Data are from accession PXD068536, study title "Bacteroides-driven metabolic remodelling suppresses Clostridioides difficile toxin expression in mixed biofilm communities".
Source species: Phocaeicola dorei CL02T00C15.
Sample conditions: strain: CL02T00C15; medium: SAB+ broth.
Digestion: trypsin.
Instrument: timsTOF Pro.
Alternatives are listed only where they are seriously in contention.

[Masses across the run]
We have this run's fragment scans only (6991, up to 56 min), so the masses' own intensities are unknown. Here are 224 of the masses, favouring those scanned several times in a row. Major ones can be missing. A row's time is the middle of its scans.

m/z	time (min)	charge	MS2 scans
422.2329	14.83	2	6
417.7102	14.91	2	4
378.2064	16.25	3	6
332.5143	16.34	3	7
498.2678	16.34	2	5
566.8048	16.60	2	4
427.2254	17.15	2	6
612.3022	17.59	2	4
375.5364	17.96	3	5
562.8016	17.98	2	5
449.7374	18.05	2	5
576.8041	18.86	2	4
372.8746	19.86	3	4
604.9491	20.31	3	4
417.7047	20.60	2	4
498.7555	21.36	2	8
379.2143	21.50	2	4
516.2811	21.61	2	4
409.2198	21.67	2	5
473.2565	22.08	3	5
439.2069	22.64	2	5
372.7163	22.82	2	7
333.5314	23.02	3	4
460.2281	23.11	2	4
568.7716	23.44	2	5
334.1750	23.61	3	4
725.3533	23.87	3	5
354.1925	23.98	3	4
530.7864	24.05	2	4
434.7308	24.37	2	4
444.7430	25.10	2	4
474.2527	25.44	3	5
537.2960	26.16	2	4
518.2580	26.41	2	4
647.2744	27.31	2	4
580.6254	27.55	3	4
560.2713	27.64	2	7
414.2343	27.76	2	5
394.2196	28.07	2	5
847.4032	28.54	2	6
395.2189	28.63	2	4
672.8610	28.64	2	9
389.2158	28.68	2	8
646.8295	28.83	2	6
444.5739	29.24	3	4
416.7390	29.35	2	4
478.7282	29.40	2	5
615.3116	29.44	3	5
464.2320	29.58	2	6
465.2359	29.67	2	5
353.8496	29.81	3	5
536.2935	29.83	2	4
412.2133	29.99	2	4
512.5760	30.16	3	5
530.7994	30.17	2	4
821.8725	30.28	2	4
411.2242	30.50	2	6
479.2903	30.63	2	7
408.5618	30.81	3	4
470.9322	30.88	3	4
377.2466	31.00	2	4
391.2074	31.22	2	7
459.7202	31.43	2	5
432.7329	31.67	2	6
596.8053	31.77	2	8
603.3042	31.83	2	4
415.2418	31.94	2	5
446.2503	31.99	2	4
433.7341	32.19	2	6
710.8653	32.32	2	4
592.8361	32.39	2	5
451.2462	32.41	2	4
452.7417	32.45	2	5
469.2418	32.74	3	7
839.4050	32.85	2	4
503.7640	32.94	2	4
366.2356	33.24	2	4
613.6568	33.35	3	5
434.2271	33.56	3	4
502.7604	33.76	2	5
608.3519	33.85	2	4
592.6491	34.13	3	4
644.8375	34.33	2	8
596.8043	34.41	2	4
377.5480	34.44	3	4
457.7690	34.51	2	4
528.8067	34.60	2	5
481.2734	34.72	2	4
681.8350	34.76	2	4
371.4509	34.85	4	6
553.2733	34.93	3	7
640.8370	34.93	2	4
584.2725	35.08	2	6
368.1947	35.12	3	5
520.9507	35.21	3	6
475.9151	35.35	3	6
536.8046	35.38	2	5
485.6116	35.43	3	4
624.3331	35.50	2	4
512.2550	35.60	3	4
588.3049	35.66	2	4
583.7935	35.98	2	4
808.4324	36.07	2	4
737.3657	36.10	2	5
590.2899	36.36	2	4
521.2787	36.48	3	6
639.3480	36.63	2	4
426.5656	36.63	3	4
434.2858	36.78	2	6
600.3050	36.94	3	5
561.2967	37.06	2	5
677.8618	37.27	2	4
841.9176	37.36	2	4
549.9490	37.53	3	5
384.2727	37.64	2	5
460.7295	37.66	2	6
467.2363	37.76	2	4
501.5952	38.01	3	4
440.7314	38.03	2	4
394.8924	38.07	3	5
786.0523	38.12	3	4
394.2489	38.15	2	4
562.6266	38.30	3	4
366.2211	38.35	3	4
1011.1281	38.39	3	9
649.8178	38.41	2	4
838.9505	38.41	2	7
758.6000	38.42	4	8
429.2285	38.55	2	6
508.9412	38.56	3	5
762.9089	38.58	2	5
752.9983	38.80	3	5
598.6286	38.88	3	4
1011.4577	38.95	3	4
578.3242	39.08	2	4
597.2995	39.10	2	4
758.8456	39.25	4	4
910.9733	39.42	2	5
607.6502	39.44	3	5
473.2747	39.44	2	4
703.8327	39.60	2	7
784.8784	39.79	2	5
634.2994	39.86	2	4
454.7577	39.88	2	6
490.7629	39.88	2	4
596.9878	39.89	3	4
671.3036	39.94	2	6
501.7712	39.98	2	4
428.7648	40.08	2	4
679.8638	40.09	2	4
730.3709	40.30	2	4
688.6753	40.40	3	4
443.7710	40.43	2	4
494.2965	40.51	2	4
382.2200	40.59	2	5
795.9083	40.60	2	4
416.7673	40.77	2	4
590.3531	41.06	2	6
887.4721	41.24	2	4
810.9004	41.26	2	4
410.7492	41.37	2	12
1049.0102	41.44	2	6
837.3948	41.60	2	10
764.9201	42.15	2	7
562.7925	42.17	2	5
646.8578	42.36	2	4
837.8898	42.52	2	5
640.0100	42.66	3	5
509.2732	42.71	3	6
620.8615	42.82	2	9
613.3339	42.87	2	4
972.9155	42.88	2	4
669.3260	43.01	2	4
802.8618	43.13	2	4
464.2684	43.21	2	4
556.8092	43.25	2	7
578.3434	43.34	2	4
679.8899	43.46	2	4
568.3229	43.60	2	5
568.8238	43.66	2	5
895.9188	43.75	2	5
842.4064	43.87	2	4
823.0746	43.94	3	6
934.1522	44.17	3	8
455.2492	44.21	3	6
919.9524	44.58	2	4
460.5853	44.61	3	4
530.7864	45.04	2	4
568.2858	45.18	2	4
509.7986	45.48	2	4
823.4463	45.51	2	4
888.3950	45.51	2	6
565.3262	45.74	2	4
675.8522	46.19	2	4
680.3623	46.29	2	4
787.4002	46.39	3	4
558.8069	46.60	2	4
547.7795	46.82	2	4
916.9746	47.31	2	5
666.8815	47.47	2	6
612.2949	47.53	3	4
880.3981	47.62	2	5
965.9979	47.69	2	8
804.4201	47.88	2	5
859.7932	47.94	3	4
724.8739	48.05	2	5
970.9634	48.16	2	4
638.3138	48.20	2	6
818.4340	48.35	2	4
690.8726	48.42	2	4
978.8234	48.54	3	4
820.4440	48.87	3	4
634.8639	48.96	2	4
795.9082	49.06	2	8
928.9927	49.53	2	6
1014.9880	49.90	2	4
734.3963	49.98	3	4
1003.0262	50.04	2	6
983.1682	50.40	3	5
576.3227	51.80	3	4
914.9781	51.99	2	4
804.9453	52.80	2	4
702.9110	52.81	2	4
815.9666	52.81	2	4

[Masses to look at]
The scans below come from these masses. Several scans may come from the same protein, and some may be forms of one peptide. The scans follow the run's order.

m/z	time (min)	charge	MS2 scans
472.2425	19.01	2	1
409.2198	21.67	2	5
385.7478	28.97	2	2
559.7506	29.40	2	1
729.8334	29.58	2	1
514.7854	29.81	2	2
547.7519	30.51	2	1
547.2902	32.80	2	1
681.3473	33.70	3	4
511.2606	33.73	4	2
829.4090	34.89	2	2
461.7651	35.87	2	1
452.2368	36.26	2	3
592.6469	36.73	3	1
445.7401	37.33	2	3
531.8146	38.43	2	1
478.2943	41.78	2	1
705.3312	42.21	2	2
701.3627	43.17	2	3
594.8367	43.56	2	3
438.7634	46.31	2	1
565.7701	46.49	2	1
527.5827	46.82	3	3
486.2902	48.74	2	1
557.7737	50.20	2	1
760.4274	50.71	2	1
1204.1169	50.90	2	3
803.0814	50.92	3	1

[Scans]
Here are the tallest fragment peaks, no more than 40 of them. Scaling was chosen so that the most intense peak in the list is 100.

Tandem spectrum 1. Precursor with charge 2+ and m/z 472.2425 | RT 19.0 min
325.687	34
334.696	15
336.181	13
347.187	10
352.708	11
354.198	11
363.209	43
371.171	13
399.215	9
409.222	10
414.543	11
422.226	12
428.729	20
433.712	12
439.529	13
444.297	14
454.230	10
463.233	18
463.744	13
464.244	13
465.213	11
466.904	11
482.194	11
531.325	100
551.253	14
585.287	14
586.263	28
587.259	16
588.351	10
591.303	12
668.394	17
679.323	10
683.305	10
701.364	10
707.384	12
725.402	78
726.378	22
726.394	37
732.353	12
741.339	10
Ion assignments: [(444.297, "y4"), (531.325, "y5"), (668.394, "y6"), (334.696, "y6^2"), (725.402, "y7"), (363.209, "y7^2"), (428.729, "y8^2"), (325.687, "y6-H2O^2"), (707.384, "y7-H2O"), (354.198, "y7-H2O^2"), (463.233, "precursor-H2O^2")]
Peptide matches:
  SMGHSVAVR - confident, 99%

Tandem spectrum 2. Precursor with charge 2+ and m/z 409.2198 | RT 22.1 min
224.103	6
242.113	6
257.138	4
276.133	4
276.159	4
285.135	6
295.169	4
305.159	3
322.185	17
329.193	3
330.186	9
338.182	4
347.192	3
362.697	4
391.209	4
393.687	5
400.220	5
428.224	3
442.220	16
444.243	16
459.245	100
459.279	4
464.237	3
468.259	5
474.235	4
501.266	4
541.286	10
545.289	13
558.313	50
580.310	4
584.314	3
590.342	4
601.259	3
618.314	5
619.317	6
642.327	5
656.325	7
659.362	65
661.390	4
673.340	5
Ion assignments: [(322.185, "y2"), (459.245, "y3"), (558.313, "y4"), (659.362, "y5"), (330.186, "y5^2"), (305.159, "y2-NH3"), (442.220, "y3-NH3"), (541.286, "y4-NH3"), (642.327, "y5-NH3"), (242.113, "b3-H2O"), (257.138, "int HF-CO"), (285.135, "int HF"), (338.182, "int TVH")]
Peptide matches:
  GTTVHFR - confident, 99%

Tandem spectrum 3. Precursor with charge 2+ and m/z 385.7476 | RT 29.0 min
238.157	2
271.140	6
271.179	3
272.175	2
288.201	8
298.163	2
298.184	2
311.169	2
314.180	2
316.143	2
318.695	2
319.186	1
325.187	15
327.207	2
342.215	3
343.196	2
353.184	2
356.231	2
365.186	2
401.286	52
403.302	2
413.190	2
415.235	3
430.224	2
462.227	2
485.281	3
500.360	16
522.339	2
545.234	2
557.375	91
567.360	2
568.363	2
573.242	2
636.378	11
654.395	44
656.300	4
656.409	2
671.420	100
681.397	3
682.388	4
Ion assignments: [(288.201, "y2"), (401.286, "y3"), (500.360, "y4"), (557.375, "y5"), (671.420, "y6"), (271.140, "b3"), (271.179, "y2-NH3"), (654.395, "y6-NH3"), (353.184, "b4-NH3")]
Peptide matches:
  VNGVIIR - confident, 99%

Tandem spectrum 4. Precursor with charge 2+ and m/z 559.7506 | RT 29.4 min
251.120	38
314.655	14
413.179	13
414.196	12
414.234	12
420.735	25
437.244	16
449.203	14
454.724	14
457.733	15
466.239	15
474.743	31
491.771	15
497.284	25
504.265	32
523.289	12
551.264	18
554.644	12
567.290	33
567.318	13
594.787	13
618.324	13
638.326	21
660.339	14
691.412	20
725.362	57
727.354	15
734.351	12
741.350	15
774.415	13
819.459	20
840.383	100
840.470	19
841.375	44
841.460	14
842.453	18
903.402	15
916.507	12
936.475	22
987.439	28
Ion assignments: [(466.239, "y3"), (567.290, "y4"), (638.326, "y5"), (725.362, "y6"), (840.383, "y7"), (987.439, "y8"), (251.120, "a2")]
Peptide matches:
  MFDSATYQR - confident, 99%

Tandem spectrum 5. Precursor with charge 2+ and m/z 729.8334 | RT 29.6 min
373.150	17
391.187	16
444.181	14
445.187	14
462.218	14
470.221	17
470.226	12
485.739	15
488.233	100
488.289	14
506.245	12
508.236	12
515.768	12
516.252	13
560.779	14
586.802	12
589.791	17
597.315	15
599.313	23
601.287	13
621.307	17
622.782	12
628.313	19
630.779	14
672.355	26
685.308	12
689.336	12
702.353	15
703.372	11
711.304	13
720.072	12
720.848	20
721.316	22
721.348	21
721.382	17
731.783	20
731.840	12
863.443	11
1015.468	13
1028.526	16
Ion assignments: [(391.187, "y3"), (488.233, "y4"), (672.355, "y6"), (1015.468, "y9"), (508.236, "y9^2"), (444.181, "b4"), (470.226, "y4-H2O"), (721.316, "precursor-NH3^2")]
Peptide matches:
  TNNNPDMAIPEDK - fairly confident, 90%

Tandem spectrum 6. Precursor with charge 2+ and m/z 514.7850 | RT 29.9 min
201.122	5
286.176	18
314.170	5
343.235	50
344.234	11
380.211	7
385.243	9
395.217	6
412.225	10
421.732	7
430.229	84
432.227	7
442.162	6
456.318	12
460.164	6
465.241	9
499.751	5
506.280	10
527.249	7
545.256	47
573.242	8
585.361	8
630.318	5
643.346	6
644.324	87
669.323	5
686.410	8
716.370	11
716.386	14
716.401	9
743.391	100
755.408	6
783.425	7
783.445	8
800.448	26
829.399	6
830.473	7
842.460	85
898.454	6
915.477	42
Ion assignments: [(430.229, "y4"), (545.256, "y5"), (644.324, "y6"), (743.391, "y7"), (842.460, "y8"), (421.732, "y8^2"), (286.176, "b3"), (385.243, "b4"), (527.249, "y5-H2O"), (314.170, "int VVD")]
Peptide matches:
  SVVVVDPEGK - fairly confident, 85%

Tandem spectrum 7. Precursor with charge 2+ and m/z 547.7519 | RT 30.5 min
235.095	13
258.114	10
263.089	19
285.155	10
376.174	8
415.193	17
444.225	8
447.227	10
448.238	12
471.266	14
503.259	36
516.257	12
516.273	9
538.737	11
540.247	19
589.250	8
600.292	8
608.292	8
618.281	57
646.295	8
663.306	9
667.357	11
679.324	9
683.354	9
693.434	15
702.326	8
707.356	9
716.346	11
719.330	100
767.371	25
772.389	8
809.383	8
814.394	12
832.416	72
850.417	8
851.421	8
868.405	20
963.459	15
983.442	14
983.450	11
Ion assignments: [(503.259, "y5"), (618.281, "y6"), (719.330, "y7"), (832.416, "y8"), (963.459, "y9"), (263.089, "b2"), (376.174, "b3"), (415.193, "y4-NH3"), (235.095, "a2")]
Peptide matches:
  MMLTDAGAER - confident, 99%

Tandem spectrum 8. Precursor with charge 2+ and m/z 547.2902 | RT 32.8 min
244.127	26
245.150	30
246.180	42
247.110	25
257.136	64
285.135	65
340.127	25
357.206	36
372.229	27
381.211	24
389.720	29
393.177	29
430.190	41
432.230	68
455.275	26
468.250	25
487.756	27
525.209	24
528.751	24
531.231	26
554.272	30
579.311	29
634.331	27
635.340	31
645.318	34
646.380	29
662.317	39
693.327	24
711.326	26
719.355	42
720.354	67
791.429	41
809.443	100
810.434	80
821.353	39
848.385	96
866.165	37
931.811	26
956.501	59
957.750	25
Ion assignments: [(246.180, "y2"), (646.380, "y6"), (809.443, "y7"), (956.501, "y8"), (285.135, "b2"), (662.317, "b5"), (719.355, "b6"), (848.385, "b7"), (791.429, "y7-H2O"), (430.190, "b3-H2O"), (531.231, "b4-H2O"), (257.136, "a2"), (634.331, "a5")]
Peptide matches:
  HFYTIGEVK - confident, 99%

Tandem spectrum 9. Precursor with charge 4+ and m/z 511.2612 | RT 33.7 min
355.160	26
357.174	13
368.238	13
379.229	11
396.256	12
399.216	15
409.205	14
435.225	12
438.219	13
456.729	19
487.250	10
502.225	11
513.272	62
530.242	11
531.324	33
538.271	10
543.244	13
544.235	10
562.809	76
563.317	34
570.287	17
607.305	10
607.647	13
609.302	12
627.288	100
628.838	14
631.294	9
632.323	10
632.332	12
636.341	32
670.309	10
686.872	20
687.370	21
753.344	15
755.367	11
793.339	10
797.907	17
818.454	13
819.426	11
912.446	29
Ion assignments: [(531.324, "y4"), (399.216, "y6^2"), (912.446, "y7"), (456.729, "y7^2"), (513.272, "y8^2"), (562.809, "y9^2"), (636.341, "y10^2"), (686.872, "y11^2"), (670.309, "b6"), (753.344, "b7-H2O"), (355.160, "int PEQ"), (687.370, "y11^2+i")]
Peptide matches:
  SVEPEQTFVIDEHKEVR - fairly confident, 90%

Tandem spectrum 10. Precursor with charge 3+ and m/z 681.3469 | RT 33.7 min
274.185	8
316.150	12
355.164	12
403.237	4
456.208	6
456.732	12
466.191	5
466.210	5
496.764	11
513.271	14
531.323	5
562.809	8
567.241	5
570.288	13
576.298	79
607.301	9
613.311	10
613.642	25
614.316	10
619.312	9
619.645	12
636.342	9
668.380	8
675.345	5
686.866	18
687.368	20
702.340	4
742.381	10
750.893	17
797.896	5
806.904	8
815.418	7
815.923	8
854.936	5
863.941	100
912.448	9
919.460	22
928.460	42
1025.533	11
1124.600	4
The same neutral mass as scan 9, at another charge and at about the same time. Shared peaks include that scan's y4, y7, y7^2, y8^2, y9^2, y10^2 and y11^2.
Ion assignments: [(274.185, "y2"), (403.237, "y3"), (531.323, "y4"), (668.380, "y5"), (912.448, "y7"), (456.732, "y7^2"), (1025.533, "y8"), (513.271, "y8^2"), (1124.600, "y9"), (562.809, "y9^2"), (636.342, "y10^2"), (686.866, "y11^2"), (750.893, "y12^2"), (815.418, "y13^2"), (863.941, "y14^2"), (576.298, "y14^3"), (928.460, "y15^2"), (619.312, "y15^3"), (316.150, "b3"), (742.381, "y12-NH3^2"), (806.904, "y13-NH3^2"), (854.936, "y14-H2O^2"), (919.460, "y15-H2O^2"), (675.345, "precursor-H2O^3"), (456.208, "int PEQT"), (702.340, "int PEQTFV"), (619.645, "y15^3+i"), (687.368, "y11^2+i"), (815.923, "y13^2+i")]
Peptide matches:
  SVEPEQTFVIDEHKEVR - confident, 99%

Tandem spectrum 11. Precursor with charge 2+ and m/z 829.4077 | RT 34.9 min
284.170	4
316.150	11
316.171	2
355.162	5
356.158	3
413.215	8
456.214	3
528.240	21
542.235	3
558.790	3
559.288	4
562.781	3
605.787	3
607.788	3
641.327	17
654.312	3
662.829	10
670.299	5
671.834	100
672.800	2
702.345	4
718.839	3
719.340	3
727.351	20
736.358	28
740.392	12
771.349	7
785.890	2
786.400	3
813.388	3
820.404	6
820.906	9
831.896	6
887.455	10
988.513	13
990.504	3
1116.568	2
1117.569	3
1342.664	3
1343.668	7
Relative to scan 10, the neutral mass is about 384.22 Da lighter. Shared peaks include that scan's b3. Moved by the same mass, divided by the ion's charge: scan 10's y5 to 284.170 (y2 here), y7 to 528.240 (y4 here), y8 to 641.327 (y5 here), y9 to 740.392 (y6 here), y12^2 to 558.790 (y9^2 here).
Ion assignments: [(284.170, "y2"), (413.215, "y3"), (528.240, "y4"), (641.327, "y5"), (740.392, "y6"), (887.455, "y7"), (988.513, "y8"), (1116.568, "y9"), (558.790, "y9^2"), (1342.664, "y11"), (671.834, "y11^2"), (736.358, "y12^2"), (785.890, "y13^2"), (316.150, "b3"), (542.235, "b5"), (670.299, "b6"), (771.349, "b7"), (662.829, "y11-H2O^2"), (727.351, "y12-H2O^2"), (820.404, "precursor-H2O^2"), (820.906, "precursor-NH3^2"), (355.162, "int PEQ"), (702.345, "int PEQTFV"), (559.288, "y9^2+i"), (1117.569, "y9+i")]
Peptide matches:
  SVEPEQTFVIDEHK - confident, 99%

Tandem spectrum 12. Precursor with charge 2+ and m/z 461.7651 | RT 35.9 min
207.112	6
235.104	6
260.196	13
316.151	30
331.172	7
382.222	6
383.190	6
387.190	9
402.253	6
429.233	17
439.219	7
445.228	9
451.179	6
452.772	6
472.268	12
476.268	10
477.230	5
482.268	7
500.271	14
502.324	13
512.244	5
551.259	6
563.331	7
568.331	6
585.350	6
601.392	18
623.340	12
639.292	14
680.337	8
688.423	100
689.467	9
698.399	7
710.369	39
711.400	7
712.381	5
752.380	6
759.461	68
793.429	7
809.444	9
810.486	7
Ion assignments: [(260.196, "y2"), (502.324, "y4"), (601.392, "y5"), (688.423, "y6"), (759.461, "y7"), (207.112, "a2"), (316.151, "int SVE"), (387.190, "int ASVE"), (429.233, "int SVEL")]
Peptide matches:
  YASVELIK - confident, 99%

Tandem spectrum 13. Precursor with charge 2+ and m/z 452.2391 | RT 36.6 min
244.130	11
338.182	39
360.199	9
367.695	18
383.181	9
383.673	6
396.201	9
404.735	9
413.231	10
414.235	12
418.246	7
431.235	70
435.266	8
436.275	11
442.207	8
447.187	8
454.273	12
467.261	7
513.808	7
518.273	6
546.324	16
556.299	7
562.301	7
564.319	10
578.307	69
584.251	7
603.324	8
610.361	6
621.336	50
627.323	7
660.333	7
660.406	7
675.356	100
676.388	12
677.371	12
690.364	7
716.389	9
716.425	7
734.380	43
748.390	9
Ion assignments: [(360.199, "y3"), (431.235, "y4"), (578.307, "y5"), (675.356, "y6"), (338.182, "y6^2")]
Peptide matches:
  DLPFAQGR - confident, 98%

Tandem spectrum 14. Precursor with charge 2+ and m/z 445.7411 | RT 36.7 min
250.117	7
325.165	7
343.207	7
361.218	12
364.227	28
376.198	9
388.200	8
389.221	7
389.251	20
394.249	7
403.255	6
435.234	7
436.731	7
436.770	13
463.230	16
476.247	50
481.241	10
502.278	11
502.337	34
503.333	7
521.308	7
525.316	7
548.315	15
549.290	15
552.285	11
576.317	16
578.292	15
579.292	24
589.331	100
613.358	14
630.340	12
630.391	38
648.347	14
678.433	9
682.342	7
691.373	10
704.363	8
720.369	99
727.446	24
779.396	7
Ion assignments: [(361.218, "y3"), (476.247, "y4"), (589.331, "y5"), (720.369, "y6"), (343.207, "y3-H2O"), (436.731, "precursor-H2O^2")]
Peptide matches:
  GIMLDVSR - confident, 99%

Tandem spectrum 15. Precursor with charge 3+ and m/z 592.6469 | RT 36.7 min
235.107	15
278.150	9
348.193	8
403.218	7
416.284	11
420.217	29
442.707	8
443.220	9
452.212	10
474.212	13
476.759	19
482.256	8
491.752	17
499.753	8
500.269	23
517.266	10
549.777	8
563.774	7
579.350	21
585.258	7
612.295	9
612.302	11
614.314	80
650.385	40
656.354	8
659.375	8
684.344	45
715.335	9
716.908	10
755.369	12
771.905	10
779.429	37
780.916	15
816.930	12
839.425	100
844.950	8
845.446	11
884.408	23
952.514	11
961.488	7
Ion assignments: [(416.284, "y4"), (579.350, "y5"), (650.385, "y6"), (779.429, "y7"), (659.375, "y12^2"), (780.916, "y14^2"), (844.950, "y16^2"), (755.369, "b8"), (884.408, "b9"), (442.707, "b9^2"), (563.774, "b11^2"), (771.905, "y14-H2O^2"), (845.446, "y16^2+i")]
Peptide matches:
  SGAENKPAELEAYAVVK - confident, 99%

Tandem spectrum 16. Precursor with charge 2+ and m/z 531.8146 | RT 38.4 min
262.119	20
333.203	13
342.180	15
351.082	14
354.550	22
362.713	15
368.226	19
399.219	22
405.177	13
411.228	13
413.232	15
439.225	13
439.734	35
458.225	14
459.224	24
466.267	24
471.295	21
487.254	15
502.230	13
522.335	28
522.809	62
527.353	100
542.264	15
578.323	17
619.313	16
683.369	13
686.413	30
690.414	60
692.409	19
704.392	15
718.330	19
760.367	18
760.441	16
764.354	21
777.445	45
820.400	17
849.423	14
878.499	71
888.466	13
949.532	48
Ion assignments: [(527.353, "y5"), (690.414, "y6"), (777.445, "y7"), (878.499, "y8"), (949.532, "y9"), (466.267, "y9-H2O^2"), (522.809, "precursor-H2O^2"), (405.177, "int SYPG")]
Peptide matches:
  IATSYPGILK - confident, 99%

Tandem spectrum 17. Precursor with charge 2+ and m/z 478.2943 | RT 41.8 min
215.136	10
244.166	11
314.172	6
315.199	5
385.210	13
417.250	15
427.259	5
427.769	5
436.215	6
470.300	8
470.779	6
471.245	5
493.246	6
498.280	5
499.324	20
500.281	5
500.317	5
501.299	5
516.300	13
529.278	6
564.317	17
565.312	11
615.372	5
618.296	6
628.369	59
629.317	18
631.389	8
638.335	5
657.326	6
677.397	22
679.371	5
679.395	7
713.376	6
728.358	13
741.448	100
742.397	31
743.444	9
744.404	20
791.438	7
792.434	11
Ion assignments: [(244.166, "y2"), (315.199, "y3"), (499.324, "y5"), (628.369, "y6"), (741.448, "y7"), (427.769, "y8^2"), (215.136, "b2"), (314.172, "int LEA"), (385.210, "int EAIA")]
Peptide matches:
  TLLEAIAPK - confident, 99%

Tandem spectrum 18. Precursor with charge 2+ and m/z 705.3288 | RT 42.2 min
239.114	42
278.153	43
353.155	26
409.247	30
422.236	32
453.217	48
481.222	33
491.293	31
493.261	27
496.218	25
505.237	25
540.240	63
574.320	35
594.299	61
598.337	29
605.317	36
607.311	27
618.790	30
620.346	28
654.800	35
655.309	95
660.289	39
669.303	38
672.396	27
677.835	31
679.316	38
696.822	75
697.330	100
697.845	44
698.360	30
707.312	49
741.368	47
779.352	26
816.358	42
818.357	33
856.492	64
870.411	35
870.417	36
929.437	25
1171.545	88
Ion assignments: [(278.153, "y2"), (816.358, "y6"), (929.437, "y7"), (1171.545, "y9"), (654.800, "y10^2"), (239.114, "b2"), (353.155, "b3"), (594.299, "b5"), (741.368, "b6"), (870.411, "b7"), (696.822, "precursor-NH3^2")]
Peptide matches:
  THNQLFEFDMK - confident, 99%

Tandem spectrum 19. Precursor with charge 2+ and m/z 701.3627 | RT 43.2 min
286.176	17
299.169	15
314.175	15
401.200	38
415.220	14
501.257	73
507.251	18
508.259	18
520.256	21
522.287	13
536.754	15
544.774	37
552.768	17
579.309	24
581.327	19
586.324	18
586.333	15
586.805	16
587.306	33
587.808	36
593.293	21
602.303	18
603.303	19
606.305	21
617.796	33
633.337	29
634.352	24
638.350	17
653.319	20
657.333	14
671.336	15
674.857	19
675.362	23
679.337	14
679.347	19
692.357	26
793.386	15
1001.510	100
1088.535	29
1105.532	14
Ion assignments: [(520.256, "y4"), (633.337, "y5"), (1001.510, "y9"), (501.257, "y9^2"), (1088.535, "y10"), (544.774, "y10^2"), (314.175, "b3"), (401.200, "b4"), (657.333, "y12-NH3^2"), (286.176, "a3"), (692.357, "precursor-H2O^2"), (581.327, "int PDGVLV")]
Peptide matches:
  AEISPDGVLVMDR - fairly confident, 90%

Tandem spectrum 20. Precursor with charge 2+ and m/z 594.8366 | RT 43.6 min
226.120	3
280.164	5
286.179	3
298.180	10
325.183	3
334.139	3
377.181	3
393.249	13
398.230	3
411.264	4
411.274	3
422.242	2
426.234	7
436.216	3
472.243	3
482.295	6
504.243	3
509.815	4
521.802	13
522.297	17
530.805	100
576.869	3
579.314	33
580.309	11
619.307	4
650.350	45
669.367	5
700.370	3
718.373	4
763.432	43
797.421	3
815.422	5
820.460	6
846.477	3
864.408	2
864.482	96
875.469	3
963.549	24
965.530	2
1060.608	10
Ion assignments: [(393.249, "y3"), (522.297, "y4"), (579.314, "y5"), (650.350, "y6"), (763.432, "y7"), (864.482, "y8"), (963.549, "y9"), (1060.608, "y10"), (530.805, "y10^2"), (226.120, "b3"), (325.183, "b4"), (426.234, "b5"), (846.477, "y8-H2O"), (521.802, "y10-H2O^2"), (286.179, "int TLA"), (334.139, "int GEF"), (482.295, "int PVTLA")]
Peptide matches:
  GAPVTLAGEFVK - confident, 99%

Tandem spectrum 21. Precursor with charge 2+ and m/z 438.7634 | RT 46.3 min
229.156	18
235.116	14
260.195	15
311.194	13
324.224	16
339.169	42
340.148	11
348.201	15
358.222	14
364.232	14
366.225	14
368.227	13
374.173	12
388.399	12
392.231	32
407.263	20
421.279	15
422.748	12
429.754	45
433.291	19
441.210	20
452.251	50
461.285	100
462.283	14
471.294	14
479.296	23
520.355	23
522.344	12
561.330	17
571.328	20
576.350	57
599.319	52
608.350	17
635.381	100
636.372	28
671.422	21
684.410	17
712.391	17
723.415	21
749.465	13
Ion assignments: [(260.195, "y2"), (407.263, "y3"), (520.355, "y4"), (635.381, "y5"), (366.225, "y6-NH3^2"), (339.169, "b3-H2O"), (340.148, "b3-NH3"), (452.251, "b4-H2O"), (599.319, "b5-H2O"), (712.391, "b6-H2O"), (429.754, "precursor-H2O^2")]
Peptide matches:
  QLDLFLK - fairly confident, 95%

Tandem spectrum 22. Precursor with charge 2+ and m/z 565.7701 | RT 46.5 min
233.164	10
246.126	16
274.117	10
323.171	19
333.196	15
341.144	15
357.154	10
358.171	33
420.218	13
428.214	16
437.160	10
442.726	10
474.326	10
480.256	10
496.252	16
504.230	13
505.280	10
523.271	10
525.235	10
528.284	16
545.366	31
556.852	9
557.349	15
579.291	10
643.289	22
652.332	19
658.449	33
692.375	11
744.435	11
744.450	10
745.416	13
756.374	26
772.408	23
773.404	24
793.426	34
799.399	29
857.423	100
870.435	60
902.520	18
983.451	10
Ion assignments: [(333.196, "y2"), (496.252, "y3"), (643.289, "y4"), (756.374, "y5"), (857.423, "y6"), (274.117, "b2"), (579.291, "y4-CH4SO"), (692.375, "y5-CH4SO"), (793.426, "y6-CH4SO"), (420.218, "y6-H2O^2"), (357.154, "b3-H2O"), (246.126, "a2"), (525.235, "int TIM[Oxidation]Y")]
Peptide matches:
  SWTIM[Oxidation]YWK - confident, 99%

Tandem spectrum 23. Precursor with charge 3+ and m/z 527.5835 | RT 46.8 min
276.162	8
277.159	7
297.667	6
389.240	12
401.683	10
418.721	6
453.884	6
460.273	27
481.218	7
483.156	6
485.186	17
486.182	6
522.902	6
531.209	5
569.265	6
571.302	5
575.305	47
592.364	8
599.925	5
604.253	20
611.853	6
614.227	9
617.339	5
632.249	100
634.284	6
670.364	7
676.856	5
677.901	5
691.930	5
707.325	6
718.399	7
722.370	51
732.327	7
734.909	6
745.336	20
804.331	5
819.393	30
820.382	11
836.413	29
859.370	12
Ion assignments: [(389.240, "y3"), (460.273, "y4"), (575.305, "y5"), (722.370, "y6"), (836.413, "y7"), (485.186, "b4"), (632.249, "b5"), (745.336, "b6"), (859.370, "b7"), (819.393, "y7-NH3"), (614.227, "b5-H2O"), (604.253, "a5")]
Peptide matches:
  MHTDFLNFDAIEK - confident, 99%

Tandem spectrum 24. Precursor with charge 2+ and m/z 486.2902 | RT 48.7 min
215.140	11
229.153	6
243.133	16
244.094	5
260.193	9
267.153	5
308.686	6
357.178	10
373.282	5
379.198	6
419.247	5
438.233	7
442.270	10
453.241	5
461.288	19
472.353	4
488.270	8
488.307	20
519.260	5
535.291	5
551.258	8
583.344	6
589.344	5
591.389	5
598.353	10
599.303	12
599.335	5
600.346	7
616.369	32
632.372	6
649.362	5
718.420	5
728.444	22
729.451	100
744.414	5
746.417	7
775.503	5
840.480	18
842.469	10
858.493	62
Ion assignments: [(260.193, "y2"), (373.282, "y3"), (488.307, "y4"), (616.369, "y5"), (308.686, "y5^2"), (729.451, "y6"), (858.493, "y7"), (243.133, "b2"), (599.303, "b5"), (598.353, "y5-H2O"), (599.335, "y5-NH3"), (840.480, "y7-H2O"), (215.140, "a2"), (244.094, "int QD"), (357.178, "int LQD")]
Peptide matches:
  IELQDLLK - fairly confident, 95%

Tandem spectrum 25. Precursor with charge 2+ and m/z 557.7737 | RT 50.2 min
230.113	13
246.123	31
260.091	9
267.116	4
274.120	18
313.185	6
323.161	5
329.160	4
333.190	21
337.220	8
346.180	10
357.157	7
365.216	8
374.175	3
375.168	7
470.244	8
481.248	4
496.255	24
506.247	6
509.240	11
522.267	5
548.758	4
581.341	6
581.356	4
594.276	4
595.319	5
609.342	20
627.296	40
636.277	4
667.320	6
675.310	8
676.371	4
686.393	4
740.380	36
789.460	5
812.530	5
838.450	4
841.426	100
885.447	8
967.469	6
Against scan 22, this peptide measures about 15.99 Da lighter. Shared peaks include scan 22's b2, y2 and y3. Shifted by that mass: scan 22's y4 to 627.296, y5 to 740.380, y6 to 841.426.
Ion assignments: [(333.190, "y2"), (496.255, "y3"), (627.296, "y4"), (740.380, "y5"), (841.426, "y6"), (274.120, "b2"), (375.168, "b3"), (357.157, "b3-H2O"), (470.244, "b4-H2O"), (246.123, "a2"), (346.180, "int TIM"), (509.240, "int TIMY"), (594.276, "int IMYW")]
Peptide matches:
  SWTIMYWK - confident, 99%

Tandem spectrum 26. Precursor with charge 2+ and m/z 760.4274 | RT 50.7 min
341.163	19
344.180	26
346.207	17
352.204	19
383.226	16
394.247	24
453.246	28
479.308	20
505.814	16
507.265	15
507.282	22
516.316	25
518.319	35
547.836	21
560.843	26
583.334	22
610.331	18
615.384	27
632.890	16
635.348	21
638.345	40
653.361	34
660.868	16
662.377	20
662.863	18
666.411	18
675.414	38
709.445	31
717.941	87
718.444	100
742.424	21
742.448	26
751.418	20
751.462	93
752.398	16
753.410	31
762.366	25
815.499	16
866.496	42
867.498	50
Ion assignments: [(346.207, "y3"), (516.316, "y5"), (615.384, "y6"), (815.499, "y8"), (751.418, "precursor-H2O^2")]
Peptide matches:
  ISLFDESIVGIQAK - fairly confident, 90%

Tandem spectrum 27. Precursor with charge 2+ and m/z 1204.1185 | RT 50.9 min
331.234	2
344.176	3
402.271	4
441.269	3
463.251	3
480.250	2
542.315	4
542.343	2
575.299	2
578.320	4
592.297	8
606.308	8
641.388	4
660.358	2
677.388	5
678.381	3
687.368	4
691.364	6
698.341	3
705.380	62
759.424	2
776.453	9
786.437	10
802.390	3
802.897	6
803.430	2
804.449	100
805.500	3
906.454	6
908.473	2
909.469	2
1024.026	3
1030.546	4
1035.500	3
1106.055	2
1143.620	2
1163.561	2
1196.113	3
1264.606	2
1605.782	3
Ion assignments: [(331.234, "y3"), (402.271, "y4"), (906.454, "y8"), (1035.500, "y9"), (1163.561, "y10"), (1264.606, "y11"), (802.390, "y14^2"), (908.473, "y16^2"), (463.251, "b4"), (592.297, "b5"), (705.380, "b6"), (804.449, "b7"), (1030.546, "b9"), (1143.620, "b10"), (687.368, "b6-H2O"), (786.437, "b7-H2O"), (677.388, "a6"), (776.453, "a7"), (802.897, "y14^2+i")]
Peptide matches:
  VVYTELVPEITQEPDYEAALK - confident, 99%

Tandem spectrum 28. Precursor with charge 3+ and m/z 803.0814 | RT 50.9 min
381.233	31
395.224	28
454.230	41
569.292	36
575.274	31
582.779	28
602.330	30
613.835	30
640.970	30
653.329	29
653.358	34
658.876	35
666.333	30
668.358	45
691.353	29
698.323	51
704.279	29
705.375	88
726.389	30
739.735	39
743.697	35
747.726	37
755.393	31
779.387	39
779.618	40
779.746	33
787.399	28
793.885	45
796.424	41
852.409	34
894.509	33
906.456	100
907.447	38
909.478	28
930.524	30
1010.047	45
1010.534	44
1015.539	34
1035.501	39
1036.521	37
The same neutral mass as scan 27, at another charge and at about the same time. Shared peaks include that scan's b6, y8 and y9.
Ion assignments: [(906.456, "y8"), (1035.501, "y9"), (705.375, "b6"), (793.885, "y14-NH3^2")]
Peptide matches:
  VVYTELVPEITQEPDYEAALK - tentative, 60%

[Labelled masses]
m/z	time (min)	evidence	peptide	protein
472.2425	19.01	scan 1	SMGHSVAVR	Meso-diaminopimelate D-dehydrogenase (A0A5C6KX49)
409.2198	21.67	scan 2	GTTVHFR	Uncharacterized protein (A0A6A1I893)
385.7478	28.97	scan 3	VNGVIIR	Uncharacterized protein (A0A6A1I893)
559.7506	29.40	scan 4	MFDSATYQR	Xaa-Pro aminopeptidase (A0A5C6KC21)
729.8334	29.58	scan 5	TNNNPDMAIPEDK	beta-N-acetylhexosaminidase (A0A858XR42)
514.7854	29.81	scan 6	SVVVVDPEGK	tpx
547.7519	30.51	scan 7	MMLTDAGAER	Xaa-Pro aminopeptidase (A0A5C6KC21)
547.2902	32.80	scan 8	HFYTIGEVK	beta-N-acetylhexosaminidase (A0A858XR42)
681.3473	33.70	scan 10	SVEPEQTFVIDEHKEVR	Uncharacterized protein (A0A6A1I893)
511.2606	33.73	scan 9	SVEPEQTFVIDEHKEVR	Uncharacterized protein (A0A6A1I893)
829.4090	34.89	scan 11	SVEPEQTFVIDEHK	Uncharacterized protein (A0A6A1I893)
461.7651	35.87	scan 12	YASVELIK	Xaa-Pro aminopeptidase (A0A5C6KC21)
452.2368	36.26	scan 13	DLPFAQGR	tpx
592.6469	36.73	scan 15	SGAENKPAELEAYAVVK	Meso-diaminopimelate D-dehydrogenase (A0A5C6KX49)
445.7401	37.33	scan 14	GIMLDVSR	beta-N-acetylhexosaminidase (A0A858XR42)
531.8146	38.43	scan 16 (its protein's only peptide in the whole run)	IATSYPGILK	hisG (rests on one peptide)
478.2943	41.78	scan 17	TLLEAIAPK	Meso-diaminopimelate D-dehydrogenase (A0A5C6KX49)
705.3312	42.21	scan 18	THNQLFEFDMK	Meso-diaminopimelate D-dehydrogenase (A0A5C6KX49)
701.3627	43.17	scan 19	AEISPDGVLVMDR	DUF4292 domain-containing protein (A0A5C6KYY8)
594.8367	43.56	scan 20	GAPVTLAGEFVK	tpx
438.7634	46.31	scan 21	QLDLFLK	rprX
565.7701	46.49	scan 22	SWTIM[Oxidation]YWK	Uncharacterized protein (A0A6A1I893)
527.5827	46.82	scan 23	MHTDFLNFDAIEK	Xaa-Pro aminopeptidase (A0A5C6KC21)
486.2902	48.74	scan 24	IELQDLLK	DUF4292 domain-containing protein (A0A5C6KYY8)
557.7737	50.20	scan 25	SWTIMYWK	Uncharacterized protein (A0A6A1I893)
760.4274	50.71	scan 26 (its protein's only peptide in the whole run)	ISLFDESIVGIQAK	DUF2461 domain-containing protein (A0AAX2R4E3) (rests on one peptide)
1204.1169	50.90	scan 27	VVYTELVPEITQEPDYEAALK	tpx
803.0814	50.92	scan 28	VVYTELVPEITQEPDYEAALK (uncertain)	tpx, if the peptide is right

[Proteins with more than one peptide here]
- Scans 1, 15, 17 and 18: 4 peptides of Meso-diaminopimelate D-dehydrogenase (FSA04_18010, A0A5C6KX49). These scans cover residues 37-53, 131-139, 151-159 and 240-250 of its 299 residues.
- Scans 2, 3, 9, 10, 11, 22 and 25: 5 peptides of Uncharacterized protein (F2Y51_23845, A0A6A1I893). These scans cover residues 90-96 and 102-133 of its 147 residues.
- Scans 4, 7, 12 and 23: 4 peptides of Xaa-Pro aminopeptidase (FSA04_22210, A0A5C6KC21). These scans cover residues 1-9, 151-158, 244-253 and 410-422 of its 463 residues.
- Scans 5, 8 and 14: 3 peptides of beta-N-acetylhexosaminidase (GKD17_16755, A0A858XR42). These scans cover residues 169-185 and 241-253 of its 768 residues.
- Scans 6, 13, 20 and 27: 4 peptides of Thiol peroxidase (tpx, A0A0K2HP10). These scans cover residues 8-19, 85-92 and 134-164 of its 167 residues. Scan 28 may belong here too.
- Scans 19 and 24: 2 peptides of DUF4292 domain-containing protein (FSA04_17810, A0A5C6KYY8). These scans cover residues 100-112 and 266-273 of its 277 residues.